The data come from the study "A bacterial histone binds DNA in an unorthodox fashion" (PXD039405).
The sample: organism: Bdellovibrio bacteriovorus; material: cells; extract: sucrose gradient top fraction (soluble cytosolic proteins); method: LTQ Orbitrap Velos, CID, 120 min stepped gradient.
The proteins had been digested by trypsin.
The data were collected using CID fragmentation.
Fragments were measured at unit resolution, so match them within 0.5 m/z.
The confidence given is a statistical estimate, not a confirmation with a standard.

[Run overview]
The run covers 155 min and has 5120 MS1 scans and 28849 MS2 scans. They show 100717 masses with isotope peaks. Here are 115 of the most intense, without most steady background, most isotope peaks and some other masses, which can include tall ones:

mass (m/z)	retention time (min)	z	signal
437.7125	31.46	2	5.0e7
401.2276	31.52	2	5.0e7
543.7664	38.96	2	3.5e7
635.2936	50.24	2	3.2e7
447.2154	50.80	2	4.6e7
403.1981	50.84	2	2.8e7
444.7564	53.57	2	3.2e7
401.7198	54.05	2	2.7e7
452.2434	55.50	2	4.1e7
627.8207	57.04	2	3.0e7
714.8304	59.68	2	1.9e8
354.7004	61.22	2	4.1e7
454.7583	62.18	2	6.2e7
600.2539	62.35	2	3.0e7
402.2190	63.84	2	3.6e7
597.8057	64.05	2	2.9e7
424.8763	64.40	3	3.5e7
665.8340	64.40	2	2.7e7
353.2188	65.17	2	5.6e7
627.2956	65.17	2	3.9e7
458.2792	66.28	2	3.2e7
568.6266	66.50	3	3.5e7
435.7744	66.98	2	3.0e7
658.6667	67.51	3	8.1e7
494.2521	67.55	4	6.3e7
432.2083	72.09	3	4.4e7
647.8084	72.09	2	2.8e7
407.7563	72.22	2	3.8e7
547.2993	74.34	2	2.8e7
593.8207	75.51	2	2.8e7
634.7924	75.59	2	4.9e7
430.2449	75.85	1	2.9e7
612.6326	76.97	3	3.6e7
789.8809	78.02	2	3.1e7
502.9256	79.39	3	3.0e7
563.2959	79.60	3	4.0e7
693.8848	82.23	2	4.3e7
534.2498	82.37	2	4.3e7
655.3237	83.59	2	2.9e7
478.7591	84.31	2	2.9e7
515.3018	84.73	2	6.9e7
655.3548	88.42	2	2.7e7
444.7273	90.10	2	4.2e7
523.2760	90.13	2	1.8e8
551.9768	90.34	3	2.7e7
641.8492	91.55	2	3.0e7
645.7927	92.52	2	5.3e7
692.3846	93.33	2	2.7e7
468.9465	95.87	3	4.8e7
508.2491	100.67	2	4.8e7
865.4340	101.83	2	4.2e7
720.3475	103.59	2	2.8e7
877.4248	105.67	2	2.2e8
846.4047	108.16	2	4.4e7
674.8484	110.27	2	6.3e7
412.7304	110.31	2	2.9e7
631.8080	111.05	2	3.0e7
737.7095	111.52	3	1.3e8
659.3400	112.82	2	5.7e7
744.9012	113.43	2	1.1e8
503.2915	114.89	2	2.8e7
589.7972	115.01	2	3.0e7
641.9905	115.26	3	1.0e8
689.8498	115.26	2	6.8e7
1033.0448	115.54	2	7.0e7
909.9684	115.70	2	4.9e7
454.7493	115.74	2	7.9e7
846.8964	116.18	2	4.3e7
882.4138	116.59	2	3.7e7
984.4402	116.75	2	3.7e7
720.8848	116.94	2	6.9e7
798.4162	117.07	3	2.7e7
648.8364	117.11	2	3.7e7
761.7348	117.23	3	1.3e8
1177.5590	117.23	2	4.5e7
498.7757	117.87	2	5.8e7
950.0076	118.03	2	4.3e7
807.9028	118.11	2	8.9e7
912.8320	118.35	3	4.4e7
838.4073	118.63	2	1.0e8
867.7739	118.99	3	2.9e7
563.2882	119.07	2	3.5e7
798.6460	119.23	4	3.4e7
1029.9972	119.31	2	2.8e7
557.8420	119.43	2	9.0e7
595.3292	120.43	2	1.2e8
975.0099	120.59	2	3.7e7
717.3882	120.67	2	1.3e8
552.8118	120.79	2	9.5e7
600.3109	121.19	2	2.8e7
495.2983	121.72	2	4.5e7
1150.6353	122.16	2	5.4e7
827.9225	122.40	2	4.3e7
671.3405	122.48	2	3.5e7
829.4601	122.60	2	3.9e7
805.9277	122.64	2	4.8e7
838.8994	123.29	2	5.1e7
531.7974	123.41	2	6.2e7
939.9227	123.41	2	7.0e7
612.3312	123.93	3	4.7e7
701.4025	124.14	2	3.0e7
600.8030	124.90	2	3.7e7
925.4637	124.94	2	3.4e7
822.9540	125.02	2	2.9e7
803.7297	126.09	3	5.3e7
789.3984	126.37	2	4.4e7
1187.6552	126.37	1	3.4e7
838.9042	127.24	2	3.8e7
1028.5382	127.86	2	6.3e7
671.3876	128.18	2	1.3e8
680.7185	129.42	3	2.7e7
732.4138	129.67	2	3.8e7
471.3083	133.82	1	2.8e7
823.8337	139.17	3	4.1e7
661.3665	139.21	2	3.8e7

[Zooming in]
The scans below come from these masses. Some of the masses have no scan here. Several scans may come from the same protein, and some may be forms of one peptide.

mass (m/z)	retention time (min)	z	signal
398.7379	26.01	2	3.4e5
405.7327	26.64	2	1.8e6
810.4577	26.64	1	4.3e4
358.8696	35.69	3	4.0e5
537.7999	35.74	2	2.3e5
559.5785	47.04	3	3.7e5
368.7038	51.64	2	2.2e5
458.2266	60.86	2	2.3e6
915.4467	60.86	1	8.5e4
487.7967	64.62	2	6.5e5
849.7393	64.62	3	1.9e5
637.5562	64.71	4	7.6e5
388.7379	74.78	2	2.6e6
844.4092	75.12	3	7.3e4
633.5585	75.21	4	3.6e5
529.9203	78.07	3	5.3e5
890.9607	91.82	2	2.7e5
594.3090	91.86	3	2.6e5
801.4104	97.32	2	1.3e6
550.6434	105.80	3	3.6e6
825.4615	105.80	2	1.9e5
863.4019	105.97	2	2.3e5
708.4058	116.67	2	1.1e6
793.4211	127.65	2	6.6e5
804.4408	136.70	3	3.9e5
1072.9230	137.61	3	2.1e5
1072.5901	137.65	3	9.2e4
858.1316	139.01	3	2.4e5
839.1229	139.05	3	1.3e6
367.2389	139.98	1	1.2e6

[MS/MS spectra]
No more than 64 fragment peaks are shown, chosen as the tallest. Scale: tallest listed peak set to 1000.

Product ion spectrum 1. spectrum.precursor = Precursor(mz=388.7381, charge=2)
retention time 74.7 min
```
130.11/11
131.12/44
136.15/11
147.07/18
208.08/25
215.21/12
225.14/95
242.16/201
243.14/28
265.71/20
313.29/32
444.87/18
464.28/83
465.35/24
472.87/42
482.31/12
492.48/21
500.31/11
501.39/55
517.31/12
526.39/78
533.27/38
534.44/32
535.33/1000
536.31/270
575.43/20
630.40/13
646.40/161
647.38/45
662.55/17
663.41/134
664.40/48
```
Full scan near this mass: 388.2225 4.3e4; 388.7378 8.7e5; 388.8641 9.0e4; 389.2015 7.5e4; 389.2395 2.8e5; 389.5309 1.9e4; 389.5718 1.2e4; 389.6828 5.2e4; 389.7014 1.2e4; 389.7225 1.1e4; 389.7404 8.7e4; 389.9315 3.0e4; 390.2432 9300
Annotated peaks: {"y5+": 535.33, "y5+ M+1": 536.31, "b2+": 242.16, "y6-NH3+": 646.40, "y6+": 663.41, "b2-NH3+": 225.14, "y4+": 464.28, "y6+ M+1": 664.40, "y6-NH3+ M+1": 647.38, "b3+": 313.29, "y4+ M+1": 465.35, "y1+": 147.07, "b6+": 630.40, "b5-NH3+": 500.31}
Proposed peptide: LQAFGLK (probable, 95%)
Source protein: Large ribosomal subunit protein uL4 (rplD, P61061)

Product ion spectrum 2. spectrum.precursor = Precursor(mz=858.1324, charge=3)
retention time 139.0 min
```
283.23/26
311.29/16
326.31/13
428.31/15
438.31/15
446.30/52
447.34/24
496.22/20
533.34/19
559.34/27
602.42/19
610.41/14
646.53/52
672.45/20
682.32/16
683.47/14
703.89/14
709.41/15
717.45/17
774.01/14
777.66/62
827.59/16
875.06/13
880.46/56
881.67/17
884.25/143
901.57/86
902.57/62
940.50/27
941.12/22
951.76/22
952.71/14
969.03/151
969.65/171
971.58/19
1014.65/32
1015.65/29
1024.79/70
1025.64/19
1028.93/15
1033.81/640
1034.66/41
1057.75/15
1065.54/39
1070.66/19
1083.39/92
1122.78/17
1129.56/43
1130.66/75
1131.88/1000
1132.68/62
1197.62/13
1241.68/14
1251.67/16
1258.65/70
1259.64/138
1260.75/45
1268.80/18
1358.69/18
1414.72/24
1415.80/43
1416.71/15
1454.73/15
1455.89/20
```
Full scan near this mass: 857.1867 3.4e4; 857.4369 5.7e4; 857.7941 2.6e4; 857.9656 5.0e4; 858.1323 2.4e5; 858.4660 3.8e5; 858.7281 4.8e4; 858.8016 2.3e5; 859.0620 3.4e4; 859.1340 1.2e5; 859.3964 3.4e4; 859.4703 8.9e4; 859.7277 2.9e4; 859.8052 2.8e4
Annotated peaks: {"y20++": 1131.88, "y18++": 1033.81, "y17++": 969.03, "y15++": 884.25, "y19++": 1083.39, "y18-H2O++": 1024.79, "y13++": 777.66, "y8+": 880.46, "y9+": 1065.54, "y16++": 940.50, "a2+": 283.23}
Proposed peptide: YFPVEGLNVFDLLK(cam)YDAAVITK (probable, 90%)
Source protein: Large ribosomal subunit protein uL4 (rplD, P61061)

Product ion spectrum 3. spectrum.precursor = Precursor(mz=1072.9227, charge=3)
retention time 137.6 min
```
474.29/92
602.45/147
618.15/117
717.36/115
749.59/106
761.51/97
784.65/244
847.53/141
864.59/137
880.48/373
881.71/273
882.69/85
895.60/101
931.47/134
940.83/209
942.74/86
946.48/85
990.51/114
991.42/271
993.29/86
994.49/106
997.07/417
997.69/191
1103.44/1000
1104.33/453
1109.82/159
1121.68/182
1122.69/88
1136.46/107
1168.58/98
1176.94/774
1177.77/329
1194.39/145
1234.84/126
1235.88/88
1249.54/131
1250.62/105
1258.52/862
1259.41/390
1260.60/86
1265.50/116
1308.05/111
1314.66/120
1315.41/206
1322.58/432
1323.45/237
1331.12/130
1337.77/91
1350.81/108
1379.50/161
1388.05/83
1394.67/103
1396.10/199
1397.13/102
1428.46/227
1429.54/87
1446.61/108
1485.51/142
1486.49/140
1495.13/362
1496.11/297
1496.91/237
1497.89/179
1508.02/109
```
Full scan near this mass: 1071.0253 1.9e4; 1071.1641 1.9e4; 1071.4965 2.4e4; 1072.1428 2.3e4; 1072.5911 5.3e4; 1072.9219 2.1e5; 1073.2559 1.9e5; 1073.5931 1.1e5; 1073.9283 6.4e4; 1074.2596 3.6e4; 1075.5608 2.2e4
Annotated peaks: {"y20++": 1103.44, "y22++": 1258.52, "y21++": 1176.94, "y23++": 1322.58, "y8+": 880.48, "y26++": 1495.13, "y10+": 1121.68, "b24++": 1379.50, "y6+": 602.45, "b26++": 1485.51, "b7+": 864.59, "y24+++": 931.47, "y11+": 1234.84, "y11++": 618.15, "y7+": 717.36, "y9-H2O+ or b26+++": 990.51, "b22++": 1308.05, "b8-NH3+": 994.49, "y11+ M+1": 1235.88, "y10+ M+1": 1122.69}
Proposed peptide: NLPTFKYFPVEGLN(deam)VFDLLKYDAAVITK (uncertain, 60%); NLPTFKYFPVEGLNVFDLLKYDAAVITK selected as M+1 (outside chance, 25%)
Either deamidation, or the instrument picked a heavier isotope.
Source protein: Large ribosomal subunit protein uL4 (rplD, P61061)

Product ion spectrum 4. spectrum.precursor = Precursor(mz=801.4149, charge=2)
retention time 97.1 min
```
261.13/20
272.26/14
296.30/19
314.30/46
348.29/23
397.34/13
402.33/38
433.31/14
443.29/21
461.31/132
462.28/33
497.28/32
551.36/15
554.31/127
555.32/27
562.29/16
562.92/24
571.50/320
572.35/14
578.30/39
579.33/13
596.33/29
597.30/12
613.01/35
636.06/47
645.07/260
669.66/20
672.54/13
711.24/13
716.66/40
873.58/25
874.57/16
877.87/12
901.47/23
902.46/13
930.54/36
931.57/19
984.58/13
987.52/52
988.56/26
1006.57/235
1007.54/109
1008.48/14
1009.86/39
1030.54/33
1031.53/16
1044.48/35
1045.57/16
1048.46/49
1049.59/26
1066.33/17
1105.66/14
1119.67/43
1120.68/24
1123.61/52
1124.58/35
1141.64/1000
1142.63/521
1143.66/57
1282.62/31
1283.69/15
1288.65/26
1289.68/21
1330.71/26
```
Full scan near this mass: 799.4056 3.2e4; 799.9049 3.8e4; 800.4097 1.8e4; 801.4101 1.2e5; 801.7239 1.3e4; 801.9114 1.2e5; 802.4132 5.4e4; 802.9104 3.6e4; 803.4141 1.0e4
Annotated peaks: {"y12+": 1141.64, "y12+ M+1": 1142.63, "y12++": 571.50, "y13++": 645.07, "b4+": 461.31, "y5+": 554.31, "y12-H2O+": 1123.61, "y10+": 987.52, "b11+": 1048.46, "b3+": 314.30, "y9+": 930.54, "y11+": 1044.48, "b11-H2O+": 1030.54, "b4+ M+1": 462.28, "y4+": 497.28, "y5+ M+1": 555.32, "b11+ M+1": 1049.59, "b14+": 1330.71, "y10+ M+1": 988.56, "y13+": 1288.65, "b10+": 901.47, "b4-H2O+": 443.29, "y13+ M+1": 1289.68, "y9+ M+1": 931.57, "y11+ M+1": 1045.57, "b11-H2O+ M+1": 1031.53, "b10+ M+1": 902.46}
Proposed peptide: SILM(ox)PGGGTAFGPQPR (secure, 99%)
Source protein: Large ribosomal subunit protein uL4 (rplD, P61061)

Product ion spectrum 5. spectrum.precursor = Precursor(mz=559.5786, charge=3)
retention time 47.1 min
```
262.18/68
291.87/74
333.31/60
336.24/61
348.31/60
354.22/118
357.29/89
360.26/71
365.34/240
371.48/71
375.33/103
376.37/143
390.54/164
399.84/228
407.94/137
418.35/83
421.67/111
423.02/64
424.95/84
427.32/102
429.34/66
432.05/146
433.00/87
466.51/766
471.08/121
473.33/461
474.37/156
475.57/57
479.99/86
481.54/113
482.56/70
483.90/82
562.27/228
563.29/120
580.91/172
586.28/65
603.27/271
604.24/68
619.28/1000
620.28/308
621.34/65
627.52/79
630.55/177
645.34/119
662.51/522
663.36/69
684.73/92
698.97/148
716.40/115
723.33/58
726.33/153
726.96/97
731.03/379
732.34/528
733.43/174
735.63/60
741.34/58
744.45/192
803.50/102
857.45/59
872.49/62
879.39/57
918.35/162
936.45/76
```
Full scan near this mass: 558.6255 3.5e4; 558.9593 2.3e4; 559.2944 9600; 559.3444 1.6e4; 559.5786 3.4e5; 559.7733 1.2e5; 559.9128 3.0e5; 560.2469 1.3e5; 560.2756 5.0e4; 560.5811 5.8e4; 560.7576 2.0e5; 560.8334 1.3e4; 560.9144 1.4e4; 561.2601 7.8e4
Annotated peaks: {"y5+": 619.28, "y6+": 732.34, "y11++": 662.51, "b8++": 473.33, "y12++": 731.03, "y5+ M+1": 620.28, "b7++": 399.84, "y4+": 562.27, "y6+ M+1": 733.43, "y10++": 580.91, "y3+": 376.37, "b3+": 354.22, "y8+": 936.45, "y2+": 262.18, "b5-H2O+": 586.28, "b3-H2O+": 336.24, "b6+": 741.34, "b6-H2O+": 723.33, "y7+": 879.39}
Proposed peptide: TDHYSHGM(ox)IGWNSR (secure, 99%)
Source protein: DegT/DnrJ/EryC1/StrS family protein (Bd2251, Q6MKX5)

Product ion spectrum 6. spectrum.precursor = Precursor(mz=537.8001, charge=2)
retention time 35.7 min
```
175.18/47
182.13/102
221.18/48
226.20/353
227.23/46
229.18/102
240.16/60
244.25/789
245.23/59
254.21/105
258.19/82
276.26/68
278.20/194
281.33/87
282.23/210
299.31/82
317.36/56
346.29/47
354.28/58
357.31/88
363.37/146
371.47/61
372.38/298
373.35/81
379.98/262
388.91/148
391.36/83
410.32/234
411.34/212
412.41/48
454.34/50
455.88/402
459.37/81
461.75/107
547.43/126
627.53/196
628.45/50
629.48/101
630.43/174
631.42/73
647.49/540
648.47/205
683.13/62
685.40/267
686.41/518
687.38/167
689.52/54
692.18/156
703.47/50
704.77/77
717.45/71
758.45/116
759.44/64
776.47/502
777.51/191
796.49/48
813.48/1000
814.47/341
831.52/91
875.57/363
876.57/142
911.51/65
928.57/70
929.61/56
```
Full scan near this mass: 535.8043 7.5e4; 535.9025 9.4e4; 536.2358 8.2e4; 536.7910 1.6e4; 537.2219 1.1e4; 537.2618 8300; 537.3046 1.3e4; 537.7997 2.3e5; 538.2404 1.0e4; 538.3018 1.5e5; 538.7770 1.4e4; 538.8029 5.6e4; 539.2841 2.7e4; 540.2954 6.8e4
Annotated peaks: {"b7-H2O+": 813.48, "y2+": 244.25, "y5+": 647.49, "b6-NH3+": 686.41, "y6+": 776.47, "y7+": 875.57, "y2-H2O+": 226.20, "b7-H2O+ M+1": 814.47, "y3+": 372.38, "b6-H2O+": 685.40, "b4-H2O+": 410.32, "b3-NH3+": 282.23, "y5+ M+1": 648.47, "y6+ M+1": 777.51, "y5-NH3+": 630.43, "b6-NH3+ M+1": 687.38, "y6++": 388.91, "y7+ M+1": 876.57, "y6-H2O+": 758.45, "b2-H2O+": 182.13, "y5-H2O+": 629.48, "b7+": 831.52, "b3-H2O+": 281.33, "b3+": 299.31, "y3+ M+1": 373.35, "y5-NH3+ M+1": 631.42, "b8-NH3+": 911.51, "y3-H2O+": 354.28, "b6+": 703.47}
Proposed peptide: QAVEQFKPK (secure, 99%)
Source protein: DegT/DnrJ/EryC1/StrS family protein (Bd2251, Q6MKX5)

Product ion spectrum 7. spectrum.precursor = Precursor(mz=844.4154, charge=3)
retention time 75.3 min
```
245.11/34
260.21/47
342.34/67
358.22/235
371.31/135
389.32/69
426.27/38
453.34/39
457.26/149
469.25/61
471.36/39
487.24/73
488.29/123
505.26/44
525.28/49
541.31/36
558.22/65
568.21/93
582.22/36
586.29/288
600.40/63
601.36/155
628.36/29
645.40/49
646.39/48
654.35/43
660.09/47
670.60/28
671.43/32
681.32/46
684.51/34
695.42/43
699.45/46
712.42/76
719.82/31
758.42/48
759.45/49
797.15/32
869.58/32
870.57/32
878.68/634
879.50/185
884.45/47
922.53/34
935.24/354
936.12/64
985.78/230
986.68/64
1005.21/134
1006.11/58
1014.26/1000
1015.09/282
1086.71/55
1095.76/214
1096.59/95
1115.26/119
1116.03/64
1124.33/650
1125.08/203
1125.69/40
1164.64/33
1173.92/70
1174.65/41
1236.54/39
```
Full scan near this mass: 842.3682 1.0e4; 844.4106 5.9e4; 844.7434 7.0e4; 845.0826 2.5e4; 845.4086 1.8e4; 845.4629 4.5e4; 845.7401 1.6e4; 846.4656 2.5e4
Annotated peaks: {"y21++": 1014.26, "y23++": 1124.33, "y18++": 878.68, "y19++": 935.24, "y18+++": 586.29, "y20++": 985.78, "y22++": 1095.76, "y21-H2O++": 1005.21, "b5-NH3+": 488.29, "y23-H2O++": 1115.26, "b5-H2O+": 487.24, "b4+": 342.34, "y5+": 525.28, "b8-NH3+": 759.45, "b8-H2O+": 758.42, "y10+": 884.45, "b5+": 505.26, "y13+": 1236.54, "y6+": 582.22, "y14++": 684.51, "y15++": 719.82}
Proposed peptide: ANVGYGTIYPGAMSHQSGSAGHLAGK (probable, 90%)
Source protein: DegT/DnrJ/EryC1/StrS family protein (Bd2251, Q6MKX5)

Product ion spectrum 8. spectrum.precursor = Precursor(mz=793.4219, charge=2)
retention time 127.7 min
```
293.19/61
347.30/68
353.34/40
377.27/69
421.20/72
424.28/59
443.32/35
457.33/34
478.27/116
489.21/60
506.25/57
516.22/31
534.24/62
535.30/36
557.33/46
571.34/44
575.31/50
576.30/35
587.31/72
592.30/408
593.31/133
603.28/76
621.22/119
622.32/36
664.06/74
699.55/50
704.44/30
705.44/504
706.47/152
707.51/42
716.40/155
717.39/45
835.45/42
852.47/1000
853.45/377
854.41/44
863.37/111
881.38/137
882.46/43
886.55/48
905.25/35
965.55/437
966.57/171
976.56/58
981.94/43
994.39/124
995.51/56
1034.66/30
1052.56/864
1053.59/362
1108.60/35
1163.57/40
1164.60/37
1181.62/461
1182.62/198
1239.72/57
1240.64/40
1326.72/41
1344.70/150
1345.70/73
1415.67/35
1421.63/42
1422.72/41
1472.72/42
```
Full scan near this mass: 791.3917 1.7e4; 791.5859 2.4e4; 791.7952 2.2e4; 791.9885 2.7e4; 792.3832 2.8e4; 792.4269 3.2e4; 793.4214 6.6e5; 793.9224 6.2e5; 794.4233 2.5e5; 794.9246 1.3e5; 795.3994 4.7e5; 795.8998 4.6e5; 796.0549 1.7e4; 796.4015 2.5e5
Annotated peaks: {"y7+": 852.47, "y9+": 1052.56, "y6+": 705.44, "y10+": 1181.62, "y8+": 965.55, "y5+": 592.30, "y7+ M+1": 853.45, "y9+ M+1": 1053.59, "y10+ M+1": 1182.62, "y8+ M+1": 966.57, "b7-H2O+": 716.40, "y6+ M+1": 706.47, "y11+": 1344.70, "b8+": 881.38, "b9+": 994.39, "b6+": 621.22, "y4+": 478.27, "b8-H2O+": 863.37, "b6-H2O+": 603.28, "y11+ M+1": 1345.70, "a4+": 377.27, "y3+": 347.30, "b5+": 534.24, "b9-H2O+": 976.56, "a5+": 506.25, "b11+": 1239.72, "b9+ M+1": 995.51, "y5-NH3+": 575.31, "b7-H2O+ M+1": 717.39, "b8+ M+1": 882.46, "y7-NH3+": 835.45, "y13+": 1472.72, "b13-H2O+": 1421.63, "b11+ M+1": 1240.64, "y10-H2O+": 1163.57, "b6+ M+1": 622.32, "y12+": 1415.67, "b10+": 1108.60, "b5-H2O+": 516.22, "y9-H2O+": 1034.66}
Proposed peptide: IGAYESLFLNMSLK (secure, 99%)
Source protein: DegT/DnrJ/EryC1/StrS family protein (Bd2251, Q6MKX5)

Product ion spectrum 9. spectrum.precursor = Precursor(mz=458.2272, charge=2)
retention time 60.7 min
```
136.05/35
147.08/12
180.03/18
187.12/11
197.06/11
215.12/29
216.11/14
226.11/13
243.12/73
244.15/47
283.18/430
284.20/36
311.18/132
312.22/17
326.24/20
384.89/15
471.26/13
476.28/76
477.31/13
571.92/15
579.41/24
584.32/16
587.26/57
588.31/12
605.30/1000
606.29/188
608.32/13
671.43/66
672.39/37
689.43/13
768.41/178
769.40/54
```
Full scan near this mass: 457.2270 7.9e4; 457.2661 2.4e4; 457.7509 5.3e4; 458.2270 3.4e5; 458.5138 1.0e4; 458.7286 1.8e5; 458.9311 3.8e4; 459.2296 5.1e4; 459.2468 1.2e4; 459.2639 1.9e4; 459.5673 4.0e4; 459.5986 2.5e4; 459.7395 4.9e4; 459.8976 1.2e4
Annotated peaks: {"y5+": 605.30, "a2+": 283.18, "y5+ M+1": 606.29, "y6+": 768.41, "b2+": 311.18, "y4+": 476.28, "y2-NH3+": 243.12, "y5-H2O+": 587.26, "b6+": 769.40, "Imm-Y": 136.05, "y4+ M+1": 477.31}
Proposed peptide: FYEESLK (secure, 98%)
Source protein: DegT/DnrJ/EryC1/StrS family protein (Bd2251, Q6MKX5)

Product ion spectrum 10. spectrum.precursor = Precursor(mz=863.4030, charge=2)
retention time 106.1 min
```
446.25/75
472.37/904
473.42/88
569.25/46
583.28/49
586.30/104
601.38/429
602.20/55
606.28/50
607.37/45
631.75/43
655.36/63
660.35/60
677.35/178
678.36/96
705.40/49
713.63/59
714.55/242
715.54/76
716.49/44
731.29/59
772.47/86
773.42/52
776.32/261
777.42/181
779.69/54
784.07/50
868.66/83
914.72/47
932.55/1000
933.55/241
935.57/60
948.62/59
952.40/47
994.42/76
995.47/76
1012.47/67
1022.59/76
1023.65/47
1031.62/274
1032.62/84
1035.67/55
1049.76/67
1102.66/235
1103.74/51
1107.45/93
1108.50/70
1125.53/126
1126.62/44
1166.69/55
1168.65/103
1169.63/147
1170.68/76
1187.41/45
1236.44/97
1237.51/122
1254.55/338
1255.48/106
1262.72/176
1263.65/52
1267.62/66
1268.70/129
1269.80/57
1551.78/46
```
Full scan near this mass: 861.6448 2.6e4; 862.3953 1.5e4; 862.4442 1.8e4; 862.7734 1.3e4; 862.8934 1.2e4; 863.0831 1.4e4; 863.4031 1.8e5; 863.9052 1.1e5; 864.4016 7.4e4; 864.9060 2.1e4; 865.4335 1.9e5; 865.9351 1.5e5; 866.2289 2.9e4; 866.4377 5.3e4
Annotated peaks: {"y8+": 932.55, "y4+": 472.37, "y5+": 601.38, "b11+": 1254.55, "y9+": 1031.62, "b7-H2O+": 776.32, "y6+": 714.55, "y8+ M+1": 933.55, "y10+": 1102.66, "b6-H2O+": 677.35, "y11+": 1262.72, "b10+": 1125.53, "b11-NH3+": 1237.51, "b11+ M+1": 1255.48, "b10-H2O+": 1107.45, "y4+ M+1": 473.42, "y9+ M+1": 1032.62, "b9-H2O+": 994.42, "y6+ M+1": 715.54, "b4-H2O+": 446.25, "b9+": 1012.47, "y12++": 713.63, "y5+ M+1": 602.20, "y11+ M+1": 1263.65, "y10+ M+1": 1103.74, "b5-H2O+": 606.28, "b14+": 1551.78, "b10+ M+1": 1126.62}
Proposed peptide: ENGYC(cam)AVAM(ox)IEPSLR (secure, 99%)
Source protein: DegT/DnrJ/EryC1/StrS family protein (Bd2251, Q6MKX5)

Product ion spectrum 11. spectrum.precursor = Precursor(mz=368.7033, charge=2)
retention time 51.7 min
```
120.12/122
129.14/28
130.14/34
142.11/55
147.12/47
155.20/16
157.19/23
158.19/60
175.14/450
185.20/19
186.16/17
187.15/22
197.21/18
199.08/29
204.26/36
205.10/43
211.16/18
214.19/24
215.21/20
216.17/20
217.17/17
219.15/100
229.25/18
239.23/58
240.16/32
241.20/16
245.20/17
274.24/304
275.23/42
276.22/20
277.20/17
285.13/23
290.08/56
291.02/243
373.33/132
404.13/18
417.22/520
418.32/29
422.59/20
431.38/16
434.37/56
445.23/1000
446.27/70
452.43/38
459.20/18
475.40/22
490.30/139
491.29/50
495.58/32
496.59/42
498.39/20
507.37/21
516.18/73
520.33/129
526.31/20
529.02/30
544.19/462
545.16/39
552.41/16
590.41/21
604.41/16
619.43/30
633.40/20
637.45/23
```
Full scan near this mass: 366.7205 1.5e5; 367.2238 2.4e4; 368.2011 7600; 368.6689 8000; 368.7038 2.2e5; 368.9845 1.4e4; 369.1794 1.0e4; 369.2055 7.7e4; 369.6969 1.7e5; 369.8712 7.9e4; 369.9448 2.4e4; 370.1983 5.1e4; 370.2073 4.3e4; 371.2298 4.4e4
Annotated peaks: -
Proposed peptide: no peptide assigned

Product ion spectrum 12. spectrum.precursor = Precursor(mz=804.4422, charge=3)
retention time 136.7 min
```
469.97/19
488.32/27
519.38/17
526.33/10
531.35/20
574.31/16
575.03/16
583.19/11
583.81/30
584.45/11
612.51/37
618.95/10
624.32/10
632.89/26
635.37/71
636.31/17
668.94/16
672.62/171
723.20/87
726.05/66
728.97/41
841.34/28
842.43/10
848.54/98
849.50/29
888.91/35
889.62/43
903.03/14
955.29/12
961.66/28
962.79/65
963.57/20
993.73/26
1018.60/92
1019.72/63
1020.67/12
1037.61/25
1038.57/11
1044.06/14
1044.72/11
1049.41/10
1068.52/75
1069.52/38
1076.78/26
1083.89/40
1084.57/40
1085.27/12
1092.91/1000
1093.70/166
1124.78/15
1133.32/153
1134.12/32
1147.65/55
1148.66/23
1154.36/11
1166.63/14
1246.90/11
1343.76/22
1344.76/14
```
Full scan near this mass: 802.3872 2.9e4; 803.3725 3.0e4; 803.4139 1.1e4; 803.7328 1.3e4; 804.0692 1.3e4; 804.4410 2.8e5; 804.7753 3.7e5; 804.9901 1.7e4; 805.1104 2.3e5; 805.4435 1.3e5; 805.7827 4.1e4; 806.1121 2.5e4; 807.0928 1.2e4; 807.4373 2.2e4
Annotated peaks: {"y18++": 1092.91, "y12++": 672.62, "b19++": 1133.32, "y7+": 848.54, "y9+": 1018.60, "y18-NH3+++ or y18-H2O+++": 723.20, "b8+": 1068.52, "y5+": 635.37, "b12++": 726.05, "b16++": 962.79, "y9+ M+1": 1019.72, "b8+ M+1": 1069.52, "b15++": 888.91, "y7+ M+1": 849.50, "y8+": 961.66, "y4+": 488.32, "b18++": 1076.78, "y16++": 993.73, "b10++": 632.89, "y12+": 1343.76, "y5+ M+1": 636.31, "y12+ M+1": 1344.76}
Proposed peptide: NLPTFK(cam)YFPVEGLNVFDLLK (favoured, 70%)
Source protein: Large ribosomal subunit protein uL4 (rplD, P61061), if the peptide is right

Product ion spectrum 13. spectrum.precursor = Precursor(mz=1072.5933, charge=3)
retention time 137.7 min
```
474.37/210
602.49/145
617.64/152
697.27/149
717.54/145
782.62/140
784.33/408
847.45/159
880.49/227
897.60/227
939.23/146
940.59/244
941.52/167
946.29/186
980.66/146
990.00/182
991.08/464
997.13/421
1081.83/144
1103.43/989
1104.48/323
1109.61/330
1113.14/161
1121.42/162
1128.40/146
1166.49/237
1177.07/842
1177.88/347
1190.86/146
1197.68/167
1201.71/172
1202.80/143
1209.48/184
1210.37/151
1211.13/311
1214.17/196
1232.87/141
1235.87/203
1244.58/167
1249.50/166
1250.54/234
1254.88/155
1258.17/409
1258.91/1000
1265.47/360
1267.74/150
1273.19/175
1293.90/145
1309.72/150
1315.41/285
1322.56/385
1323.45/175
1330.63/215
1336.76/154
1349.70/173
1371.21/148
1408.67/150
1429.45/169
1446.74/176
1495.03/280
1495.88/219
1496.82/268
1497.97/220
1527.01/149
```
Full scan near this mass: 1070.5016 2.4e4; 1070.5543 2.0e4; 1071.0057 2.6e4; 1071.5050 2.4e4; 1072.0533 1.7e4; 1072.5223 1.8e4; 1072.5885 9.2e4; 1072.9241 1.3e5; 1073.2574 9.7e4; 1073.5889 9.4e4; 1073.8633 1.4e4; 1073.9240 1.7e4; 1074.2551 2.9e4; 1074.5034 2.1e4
Annotated peaks: {"y20++": 1103.43, "y21++": 1177.07, "y26+++": 997.13, "y22++": 1258.17, "y23++": 1322.56, "y26++": 1495.03, "y13+": 1496.82, "y17++": 940.59, "b21++": 1250.54, "y8+": 880.49, "y13+ M+1": 1497.97, "y25++": 1446.74, "y12+": 1349.70, "b7-NH3+": 847.45, "b11+": 1336.76, "y6+": 602.49, "y7+": 717.54}
Proposed peptide: NLPTFKYFPVEGLNVFDLLKYDAAVITK (secure, 99%)
Source protein: Large ribosomal subunit protein uL4 (rplD, P61061)

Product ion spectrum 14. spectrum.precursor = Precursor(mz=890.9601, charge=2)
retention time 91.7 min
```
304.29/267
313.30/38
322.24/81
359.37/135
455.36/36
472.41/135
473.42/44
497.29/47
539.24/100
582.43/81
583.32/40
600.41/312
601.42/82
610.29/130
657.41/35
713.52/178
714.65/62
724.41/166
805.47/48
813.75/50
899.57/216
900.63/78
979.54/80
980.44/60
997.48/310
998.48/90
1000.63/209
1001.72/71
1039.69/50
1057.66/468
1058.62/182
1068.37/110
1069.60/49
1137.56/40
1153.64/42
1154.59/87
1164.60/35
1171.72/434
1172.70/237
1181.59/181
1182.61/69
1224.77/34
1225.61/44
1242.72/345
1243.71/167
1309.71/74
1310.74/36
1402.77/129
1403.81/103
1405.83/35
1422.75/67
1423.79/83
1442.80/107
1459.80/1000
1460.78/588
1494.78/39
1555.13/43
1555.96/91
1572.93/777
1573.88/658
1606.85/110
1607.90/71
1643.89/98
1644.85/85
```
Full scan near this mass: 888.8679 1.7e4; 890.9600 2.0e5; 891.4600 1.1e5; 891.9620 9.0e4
Annotated peaks: {"y14+": 1459.80, "y15+": 1572.93, "y15+ M+1": 1573.88, "y14+ M+1": 1460.78, "y10+": 1057.66, "y11+": 1171.72, "y12+": 1242.72, "y5+": 600.41, "b10+": 997.48, "b3-H2O+": 304.29, "y11+ M+1": 1172.70, "y8+": 899.57, "y9+": 1000.63, "y10+ M+1": 1058.62, "b12+": 1181.59, "y6+": 713.52, "y12+ M+1": 1243.71, "b7+": 724.41, "y3+": 359.37, "y4+": 472.41, "b6+": 610.29, "y13+": 1402.77, "b11+": 1068.37, "b16+": 1606.85, "y14-NH3+": 1442.80, "y13+ M+1": 1403.81, "b5+": 539.24, "y16+": 1643.89, "b10+ M+1": 998.48, "y11-NH3+": 1154.59, "y16+ M+1": 1644.85, "y5+ M+1": 601.42, "b3+": 322.24, "y5-H2O+ or a6+": 582.43, "b10-H2O+": 979.54, "y8+ M+1": 900.63, "b13+": 1309.71, "b16+ M+1": 1607.90, "y9+ M+1": 1001.72, "b12+ M+1": 1182.61, "b14+": 1422.75, "y6+ M+1": 714.65, "y10-H2O+": 1039.69, "y4+ M+1": 473.42, "y12-NH3+": 1225.61, "y4-NH3+": 455.36, "b13+ M+1": 1310.74, "b14-NH3+": 1405.83, "b12-NH3+": 1164.60, "y12-H2O+": 1224.77}
Proposed peptide: HAIGC(cam)ANGTDAIQIALR (secure, 99%)
Source protein: DegT/DnrJ/EryC1/StrS family protein (Bd2251, Q6MKX5)

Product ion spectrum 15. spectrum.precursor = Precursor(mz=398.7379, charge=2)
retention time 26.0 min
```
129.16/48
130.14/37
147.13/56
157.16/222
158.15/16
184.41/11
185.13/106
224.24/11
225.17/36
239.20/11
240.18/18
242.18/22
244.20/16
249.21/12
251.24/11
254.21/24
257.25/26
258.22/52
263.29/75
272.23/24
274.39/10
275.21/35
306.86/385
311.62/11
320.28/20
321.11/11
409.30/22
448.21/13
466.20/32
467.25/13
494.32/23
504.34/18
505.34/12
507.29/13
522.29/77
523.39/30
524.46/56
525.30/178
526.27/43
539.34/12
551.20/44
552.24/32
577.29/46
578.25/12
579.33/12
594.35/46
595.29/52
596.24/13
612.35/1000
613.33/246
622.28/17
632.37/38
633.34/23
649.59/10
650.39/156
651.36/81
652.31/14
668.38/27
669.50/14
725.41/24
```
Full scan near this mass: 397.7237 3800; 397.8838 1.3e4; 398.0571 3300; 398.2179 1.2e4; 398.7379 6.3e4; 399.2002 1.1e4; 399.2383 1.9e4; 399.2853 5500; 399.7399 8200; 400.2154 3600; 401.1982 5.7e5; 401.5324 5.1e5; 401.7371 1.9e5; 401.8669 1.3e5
Annotated peaks: {"y5+": 612.35, "y5++": 306.86, "y5+ M+1": 613.33, "a2+": 157.16, "y4+": 525.30, "b6+": 650.39, "b2+": 185.13, "b6+ M+1": 651.36, "b5+": 522.29, "y4++": 263.29, "y1+": 147.13, "y2-NH3+": 258.22, "y5-NH3+": 595.29, "y1-H2O+": 129.16, "y5-H2O+": 594.35, "y4+ M+1": 526.27, "b6-H2O+": 632.37, "y2+": 275.21, "b5+ M+1": 523.39, "y2-H2O+": 257.25, "b3-H2O+": 254.21, "y6+": 725.41, "b3+": 272.23, "a5+": 494.32, "b4+": 409.30, "y5-NH3+ M+1": 596.24}
Proposed peptide: ALSHLQK (secure, 98%)
Source protein: Large ribosomal subunit protein uL4 (rplD, P61061)

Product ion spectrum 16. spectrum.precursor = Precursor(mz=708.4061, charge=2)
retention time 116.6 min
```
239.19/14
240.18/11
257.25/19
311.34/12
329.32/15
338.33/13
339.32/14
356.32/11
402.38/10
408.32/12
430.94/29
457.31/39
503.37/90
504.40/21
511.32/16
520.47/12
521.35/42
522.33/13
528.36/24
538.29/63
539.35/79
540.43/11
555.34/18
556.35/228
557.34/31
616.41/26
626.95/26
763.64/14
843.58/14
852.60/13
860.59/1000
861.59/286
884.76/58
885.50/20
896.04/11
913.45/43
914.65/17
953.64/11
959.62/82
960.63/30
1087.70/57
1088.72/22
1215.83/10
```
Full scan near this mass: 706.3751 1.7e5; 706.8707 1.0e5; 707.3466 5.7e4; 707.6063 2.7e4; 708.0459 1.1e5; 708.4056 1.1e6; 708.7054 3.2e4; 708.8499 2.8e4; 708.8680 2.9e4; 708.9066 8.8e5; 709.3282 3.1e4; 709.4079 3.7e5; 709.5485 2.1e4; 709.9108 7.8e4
Annotated peaks: {"y7+": 860.59, "y7+ M+1": 861.59, "b5+": 556.35, "y4+": 503.37, "y8+": 959.62, "b5-NH3+": 539.35, "b5-H2O+": 538.29, "y9+": 1087.70, "b8+": 913.45, "b4+": 457.31, "b5+ M+1": 557.34, "y8+ M+1": 960.63, "y7++": 430.94, "y5+": 616.41, "a5+": 528.36, "y9+ M+1": 1088.72, "y4+ M+1": 504.40, "b8+ M+1": 914.65, "b5-NH3+ M+1": 540.43}
Proposed peptide: SIQQVPFITLNR (secure, 99%)
Source protein: DegT/DnrJ/EryC1/StrS family protein (Bd2251, Q6MKX5)

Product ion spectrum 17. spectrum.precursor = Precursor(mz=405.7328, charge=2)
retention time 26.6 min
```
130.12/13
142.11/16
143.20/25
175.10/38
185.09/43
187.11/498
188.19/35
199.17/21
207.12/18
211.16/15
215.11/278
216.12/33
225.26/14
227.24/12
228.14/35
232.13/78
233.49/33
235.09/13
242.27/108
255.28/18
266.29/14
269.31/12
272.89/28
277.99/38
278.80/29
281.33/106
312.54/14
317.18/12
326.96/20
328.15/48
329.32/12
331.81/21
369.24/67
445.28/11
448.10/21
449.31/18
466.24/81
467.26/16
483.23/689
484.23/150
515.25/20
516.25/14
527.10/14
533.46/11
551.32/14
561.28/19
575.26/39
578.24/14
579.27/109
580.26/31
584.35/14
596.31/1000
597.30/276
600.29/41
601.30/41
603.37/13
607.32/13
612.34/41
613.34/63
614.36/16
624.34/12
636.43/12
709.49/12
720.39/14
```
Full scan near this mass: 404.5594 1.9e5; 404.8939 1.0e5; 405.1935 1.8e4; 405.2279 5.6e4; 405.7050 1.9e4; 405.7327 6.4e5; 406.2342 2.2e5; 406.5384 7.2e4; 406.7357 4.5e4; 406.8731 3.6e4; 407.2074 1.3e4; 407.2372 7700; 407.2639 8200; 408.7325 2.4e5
Annotated peaks: {"y5+": 596.31, "y4+": 483.23, "a2+": 187.11, "b2+": 215.11, "y5+ M+1": 597.30, "y4+ M+1": 484.23, "b5+": 579.27, "y4++": 242.27, "b5-H2O++": 281.33, "y4-NH3+": 466.24, "y2+": 232.13, "y3+": 369.24, "b3+": 328.15, "y1+": 175.10, "b5+ M+1": 580.26, "y4-NH3+ M+1": 467.26}
Proposed peptide: TLINHGR (secure, 99%)
Source protein: DegT/DnrJ/EryC1/StrS family protein (Bd2251, Q6MKX5)

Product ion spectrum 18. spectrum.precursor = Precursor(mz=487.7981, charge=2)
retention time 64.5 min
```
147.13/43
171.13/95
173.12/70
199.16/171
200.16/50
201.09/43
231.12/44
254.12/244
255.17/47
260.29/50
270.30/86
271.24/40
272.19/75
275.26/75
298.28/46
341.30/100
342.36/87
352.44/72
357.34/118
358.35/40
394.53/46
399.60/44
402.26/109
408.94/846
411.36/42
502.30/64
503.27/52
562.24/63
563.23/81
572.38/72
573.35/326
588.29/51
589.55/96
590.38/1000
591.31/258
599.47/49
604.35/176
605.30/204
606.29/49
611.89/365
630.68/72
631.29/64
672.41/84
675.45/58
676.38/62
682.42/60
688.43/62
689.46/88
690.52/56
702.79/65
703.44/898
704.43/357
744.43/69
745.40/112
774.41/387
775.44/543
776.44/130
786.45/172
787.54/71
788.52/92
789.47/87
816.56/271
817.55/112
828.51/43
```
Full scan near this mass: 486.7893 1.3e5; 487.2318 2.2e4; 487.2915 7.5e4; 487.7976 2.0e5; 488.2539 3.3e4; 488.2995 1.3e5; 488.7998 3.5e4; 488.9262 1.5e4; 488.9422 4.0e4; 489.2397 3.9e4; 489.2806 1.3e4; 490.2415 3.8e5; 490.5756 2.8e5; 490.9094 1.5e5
Annotated peaks: {"y5+": 590.38, "y6+": 703.44, "y7++": 408.94, "y6+ M+1": 704.43, "y7+": 816.56, "y5+ M+1": 591.31, "b3-H2O+": 254.12, "y7+ M+1": 817.55, "a7+": 672.41, "b3+": 272.19, "y2+": 275.26, "y5-H2O+": 572.38, "b7-H2O+": 682.42, "y1+": 147.13, "b8+": 828.51}
Proposed peptide: ASLIDSLKK (secure, 98%)
Source protein: DegT/DnrJ/EryC1/StrS family protein (Bd2251, Q6MKX5)

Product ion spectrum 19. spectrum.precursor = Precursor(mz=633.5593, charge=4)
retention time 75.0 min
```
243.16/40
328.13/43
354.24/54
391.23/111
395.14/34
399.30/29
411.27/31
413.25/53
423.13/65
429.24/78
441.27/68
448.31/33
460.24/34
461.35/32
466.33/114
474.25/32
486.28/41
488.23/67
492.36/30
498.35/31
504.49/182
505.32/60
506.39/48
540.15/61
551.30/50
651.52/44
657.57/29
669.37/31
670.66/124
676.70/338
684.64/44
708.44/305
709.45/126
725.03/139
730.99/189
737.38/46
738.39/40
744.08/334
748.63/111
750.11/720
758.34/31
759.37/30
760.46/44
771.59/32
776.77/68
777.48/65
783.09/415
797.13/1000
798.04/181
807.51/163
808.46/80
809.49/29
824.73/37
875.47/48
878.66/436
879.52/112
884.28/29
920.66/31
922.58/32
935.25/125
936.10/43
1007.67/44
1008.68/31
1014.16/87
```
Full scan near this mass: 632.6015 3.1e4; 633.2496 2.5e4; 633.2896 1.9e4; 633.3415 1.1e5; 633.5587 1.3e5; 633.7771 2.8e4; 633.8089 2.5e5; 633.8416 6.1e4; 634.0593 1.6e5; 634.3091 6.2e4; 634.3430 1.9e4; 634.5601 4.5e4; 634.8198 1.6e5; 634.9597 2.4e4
Same neutral mass as scan 7, at another charge and at about the same time. The peaks in common include scan 7's y18++, y19++ and y21++.
Annotated peaks: {"y17++": 797.13, "y23+++": 750.11, "y18++": 878.66, "y24+++": 783.09, "y21+++": 676.70, "y22+++": 730.99, "y22-H2O+++ or y22-NH3+++": 725.03, "y19++": 935.25, "y21-H2O+++ or y21-NH3+++": 670.66, "y16++": 748.63, "y21++": 1014.16, "b5-NH3+": 488.23, "b15++": 760.46, "b8-H2O+": 758.34}
Proposed peptide: ANVGYGTIYPGAMSHQSGSAGHLAGK (secure, 99%)
Source protein: DegT/DnrJ/EryC1/StrS family protein (Bd2251, Q6MKX5)

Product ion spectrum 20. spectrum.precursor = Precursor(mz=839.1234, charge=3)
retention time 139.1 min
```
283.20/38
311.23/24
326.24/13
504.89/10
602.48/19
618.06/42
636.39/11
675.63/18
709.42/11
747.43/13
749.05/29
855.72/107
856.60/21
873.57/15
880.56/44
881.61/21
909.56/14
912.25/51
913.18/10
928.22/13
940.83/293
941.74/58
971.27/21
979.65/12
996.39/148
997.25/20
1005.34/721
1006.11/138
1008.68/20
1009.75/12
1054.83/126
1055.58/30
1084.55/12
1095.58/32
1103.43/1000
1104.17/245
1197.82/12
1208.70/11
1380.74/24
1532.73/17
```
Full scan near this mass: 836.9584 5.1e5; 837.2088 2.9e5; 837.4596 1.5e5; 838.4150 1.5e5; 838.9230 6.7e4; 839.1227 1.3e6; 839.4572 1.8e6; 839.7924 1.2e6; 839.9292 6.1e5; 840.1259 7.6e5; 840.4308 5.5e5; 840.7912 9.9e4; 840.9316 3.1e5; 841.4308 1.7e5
Against scan 2, this peptide measures about 57.03 Da lighter. Recurring here: that scan's y8+. Shifted by that mass, divided by the ion's charge: scan 2's y13++ to 749.05, y15++ to 855.72, y16++ to 912.25, y17++ to 940.83, y18++ to 1005.34.
Annotated peaks: {"y20++": 1103.43, "y18++": 1005.34, "y17++": 940.83, "y18-H2O++": 996.39, "y19++": 1054.83, "y15++": 855.72, "y16++": 912.25, "y8+": 880.56, "y11++": 618.06, "a2+": 283.20, "y13++": 749.05, "b2+": 311.23, "y8+ M+1": 881.61, "b5+": 636.39}
Proposed peptide: YFPVEGLNVFDLLKYDAAVITK (secure, 99%)
Source protein: Large ribosomal subunit protein uL4 (rplD, P61061)

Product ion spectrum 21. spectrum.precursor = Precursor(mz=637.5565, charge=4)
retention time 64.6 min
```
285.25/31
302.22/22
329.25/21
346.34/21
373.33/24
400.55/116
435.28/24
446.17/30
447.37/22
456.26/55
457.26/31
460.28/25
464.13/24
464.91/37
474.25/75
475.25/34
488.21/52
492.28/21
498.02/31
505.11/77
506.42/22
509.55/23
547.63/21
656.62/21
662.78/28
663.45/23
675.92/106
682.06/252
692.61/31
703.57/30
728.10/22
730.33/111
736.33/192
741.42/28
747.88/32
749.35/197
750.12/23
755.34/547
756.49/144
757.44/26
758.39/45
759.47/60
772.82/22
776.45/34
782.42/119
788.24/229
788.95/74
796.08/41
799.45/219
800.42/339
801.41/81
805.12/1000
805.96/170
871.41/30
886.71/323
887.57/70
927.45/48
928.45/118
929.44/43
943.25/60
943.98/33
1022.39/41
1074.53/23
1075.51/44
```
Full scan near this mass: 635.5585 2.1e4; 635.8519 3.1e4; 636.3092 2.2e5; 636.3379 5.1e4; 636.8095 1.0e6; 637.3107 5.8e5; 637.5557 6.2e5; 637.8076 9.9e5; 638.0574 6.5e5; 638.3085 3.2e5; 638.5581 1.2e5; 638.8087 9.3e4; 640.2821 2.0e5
Relative to scan 19, the neutral mass is about 15.99 Da heavier. Moved by the same mass, divided by the ion's charge: that scan's y17++ to 805.12, y18++ to 886.71, y21+++ to 682.06, y22+++ to 736.33, y23+++ to 755.34.
Annotated peaks: {"y17++": 805.12, "y23+++": 755.34, "y18++": 886.71, "y21+++": 682.06, "y24+++": 788.24, "y23-H2O+++ or y23-NH3+++": 749.35, "y22+++": 736.33, "y21-H2O+++": 675.92, "b5+": 505.11, "b5-NH3+": 488.21, "b11-H2O+": 1075.51, "b8+": 776.45, "b3+": 285.25, "b7+": 663.45}
Proposed peptide: ANVGYGTIYPGAM(ox)SHQSGSAGHLAGK (secure, 99%)
Source protein: DegT/DnrJ/EryC1/StrS family protein (Bd2251, Q6MKX5)

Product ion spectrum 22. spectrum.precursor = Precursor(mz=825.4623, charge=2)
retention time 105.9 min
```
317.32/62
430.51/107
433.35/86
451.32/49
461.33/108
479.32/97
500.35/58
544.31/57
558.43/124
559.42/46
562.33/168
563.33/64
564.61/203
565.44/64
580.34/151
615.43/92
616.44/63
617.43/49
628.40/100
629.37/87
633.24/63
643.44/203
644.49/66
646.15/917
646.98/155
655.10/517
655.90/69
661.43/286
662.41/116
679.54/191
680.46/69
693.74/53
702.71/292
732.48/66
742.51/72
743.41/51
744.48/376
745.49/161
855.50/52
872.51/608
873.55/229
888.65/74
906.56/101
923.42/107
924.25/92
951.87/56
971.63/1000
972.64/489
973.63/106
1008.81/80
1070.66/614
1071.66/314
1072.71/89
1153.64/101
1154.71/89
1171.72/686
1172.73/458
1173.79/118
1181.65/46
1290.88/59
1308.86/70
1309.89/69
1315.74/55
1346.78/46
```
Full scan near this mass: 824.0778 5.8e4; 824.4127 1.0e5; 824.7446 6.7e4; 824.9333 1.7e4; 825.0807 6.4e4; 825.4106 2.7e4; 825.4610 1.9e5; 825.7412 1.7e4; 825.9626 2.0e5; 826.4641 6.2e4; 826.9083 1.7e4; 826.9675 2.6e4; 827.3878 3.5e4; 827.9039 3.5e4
Annotated peaks: {"y8+": 971.63, "y11-H2O++": 646.15, "y10+": 1171.72, "y9+": 1070.66, "y7+": 872.51, "y11++": 655.10, "y8+ M+1": 972.64, "y10+ M+1": 1172.73, "y6+": 744.48, "y9+ M+1": 1071.66, "b6-H2O+": 661.43, "y7+ M+1": 873.55, "b6+": 679.54, "b5-H2O+": 562.33, "y6+ M+1": 745.49, "b5+": 580.34, "y5+": 558.43, "b6-H2O+ M+1": 662.41, "b4-H2O+": 461.33, "y4+": 430.51, "b8+": 906.56, "y10-H2O+": 1153.64, "b4+": 479.32, "b8-H2O+": 888.65, "y11+": 1308.86, "b6+ M+1": 680.46, "y11+ M+1": 1309.89, "y3+": 317.32, "y11-H2O+": 1290.88, "b11-H2O+": 1315.74, "y7-NH3+": 855.50, "a4+": 451.32, "y5+ M+1": 559.42}
Proposed peptide: EVLHTVVQWQLAAR (secure, 99%)
Source protein: Large ribosomal subunit protein uL4 (rplD, P61061)

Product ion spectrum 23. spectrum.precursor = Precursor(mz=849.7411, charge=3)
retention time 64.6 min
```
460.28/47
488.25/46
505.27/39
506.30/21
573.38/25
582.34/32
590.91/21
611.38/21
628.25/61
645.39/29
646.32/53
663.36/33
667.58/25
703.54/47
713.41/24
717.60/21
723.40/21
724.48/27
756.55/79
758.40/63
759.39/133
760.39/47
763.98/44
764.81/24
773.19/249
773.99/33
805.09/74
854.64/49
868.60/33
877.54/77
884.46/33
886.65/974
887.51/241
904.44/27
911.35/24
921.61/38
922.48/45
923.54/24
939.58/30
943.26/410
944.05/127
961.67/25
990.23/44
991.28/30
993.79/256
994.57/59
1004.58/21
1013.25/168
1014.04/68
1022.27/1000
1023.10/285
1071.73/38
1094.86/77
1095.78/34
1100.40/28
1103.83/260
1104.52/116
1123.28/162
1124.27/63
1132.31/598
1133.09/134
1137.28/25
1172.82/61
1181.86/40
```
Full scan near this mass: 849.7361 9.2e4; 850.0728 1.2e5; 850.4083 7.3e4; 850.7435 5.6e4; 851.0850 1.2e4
Same neutral mass as scan 21, in a different charge state and at about the same time. Shared peaks include scan 21's b5+, b7+ and y18++.
Annotated peaks: {"y21++": 1022.27, "y18++": 886.65, "y23++": 1132.31, "y19++": 943.26, "y22++": 1103.83, "y20++": 993.79, "y21-H2O++": 1013.25, "y23-H2O++": 1123.28, "b8-NH3+ or b15-H2O++": 759.39, "y16++": 756.55, "b5+": 505.27, "b7+": 663.36, "y10+": 884.46, "y6+": 582.34}
Proposed peptide: ANVGYGTIYPGAM(ox)SHQSGSAGHLAGK (secure, 99%)
Source protein: DegT/DnrJ/EryC1/StrS family protein (Bd2251, Q6MKX5)

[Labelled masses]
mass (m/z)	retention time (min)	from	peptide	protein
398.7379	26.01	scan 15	ALSHLQK	rplD
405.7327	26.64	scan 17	TLINHGR	DegT/DnrJ/EryC1/StrS family protein (Q6MKX5)
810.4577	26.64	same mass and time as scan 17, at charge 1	TLINHGR	DegT/DnrJ/EryC1/StrS family protein (Q6MKX5)
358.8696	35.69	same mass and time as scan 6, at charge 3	QAVEQFKPK	DegT/DnrJ/EryC1/StrS family protein (Q6MKX5)
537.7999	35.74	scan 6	QAVEQFKPK	DegT/DnrJ/EryC1/StrS family protein (Q6MKX5)
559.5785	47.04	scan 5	TDHYSHGM(ox)IGWNSR	DegT/DnrJ/EryC1/StrS family protein (Q6MKX5)
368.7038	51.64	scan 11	unknown	-
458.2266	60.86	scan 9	FYEESLK	DegT/DnrJ/EryC1/StrS family protein (Q6MKX5)
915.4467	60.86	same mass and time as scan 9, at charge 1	FYEESLK	DegT/DnrJ/EryC1/StrS family protein (Q6MKX5)
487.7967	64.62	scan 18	ASLIDSLKK	DegT/DnrJ/EryC1/StrS family protein (Q6MKX5)
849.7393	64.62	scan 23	ANVGYGTIYPGAM(ox)SHQSGSAGHLAGK	DegT/DnrJ/EryC1/StrS family protein (Q6MKX5)
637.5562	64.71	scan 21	ANVGYGTIYPGAM(ox)SHQSGSAGHLAGK	DegT/DnrJ/EryC1/StrS family protein (Q6MKX5)
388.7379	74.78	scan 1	LQAFGLK	rplD
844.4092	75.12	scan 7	ANVGYGTIYPGAMSHQSGSAGHLAGK	DegT/DnrJ/EryC1/StrS family protein (Q6MKX5)
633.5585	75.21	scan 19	ANVGYGTIYPGAMSHQSGSAGHLAGK	DegT/DnrJ/EryC1/StrS family protein (Q6MKX5)
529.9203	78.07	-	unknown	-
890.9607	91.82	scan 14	HAIGC(cam)ANGTDAIQIALR	DegT/DnrJ/EryC1/StrS family protein (Q6MKX5)
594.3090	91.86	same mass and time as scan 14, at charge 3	HAIGC(cam)ANGTDAIQIALR	DegT/DnrJ/EryC1/StrS family protein (Q6MKX5)
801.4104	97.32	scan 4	SILM(ox)PGGGTAFGPQPR	rplD
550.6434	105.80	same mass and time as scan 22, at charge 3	EVLHTVVQWQLAAR	rplD
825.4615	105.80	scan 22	EVLHTVVQWQLAAR	rplD
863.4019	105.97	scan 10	ENGYC(cam)AVAM(ox)IEPSLR	DegT/DnrJ/EryC1/StrS family protein (Q6MKX5)
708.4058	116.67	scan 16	SIQQVPFITLNR	DegT/DnrJ/EryC1/StrS family protein (Q6MKX5)
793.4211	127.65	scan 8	IGAYESLFLNMSLK	DegT/DnrJ/EryC1/StrS family protein (Q6MKX5)
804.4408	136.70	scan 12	NLPTFK(cam)YFPVEGLNVFDLLK (uncertain)	rplD, if the peptide is right
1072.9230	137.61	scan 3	NLPTFKYFPVEGLN(deam)VFDLLKYDAAVITK (uncertain)	rplD
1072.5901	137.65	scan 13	NLPTFKYFPVEGLNVFDLLKYDAAVITK	rplD
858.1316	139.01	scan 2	YFPVEGLNVFDLLK(cam)YDAAVITK	rplD
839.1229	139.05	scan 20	YFPVEGLNVFDLLKYDAAVITK	rplD
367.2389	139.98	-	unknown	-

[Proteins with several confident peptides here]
- Scans 1, 2, 3, 4, 13, 15, 20 and 22: 6 peptides of Large ribosomal subunit protein uL4 (rplD, P61061). These scans cover residues 31-44, 80-95, 113-119, 142-148 and 167-194 of its 209 residues. Scan 12 may belong here too.
- Scans 5, 6, 7, 8, 9, 10, 14, 16, 17, 18, 19, 21 and 23: 10 peptides of DegT/DnrJ/EryC1/StrS family protein (Bd2251, Q6MKX5). These scans cover residues 25-36, 79-95, 145-153, 238-272, 287-293 and 308-357 of its 395 residues.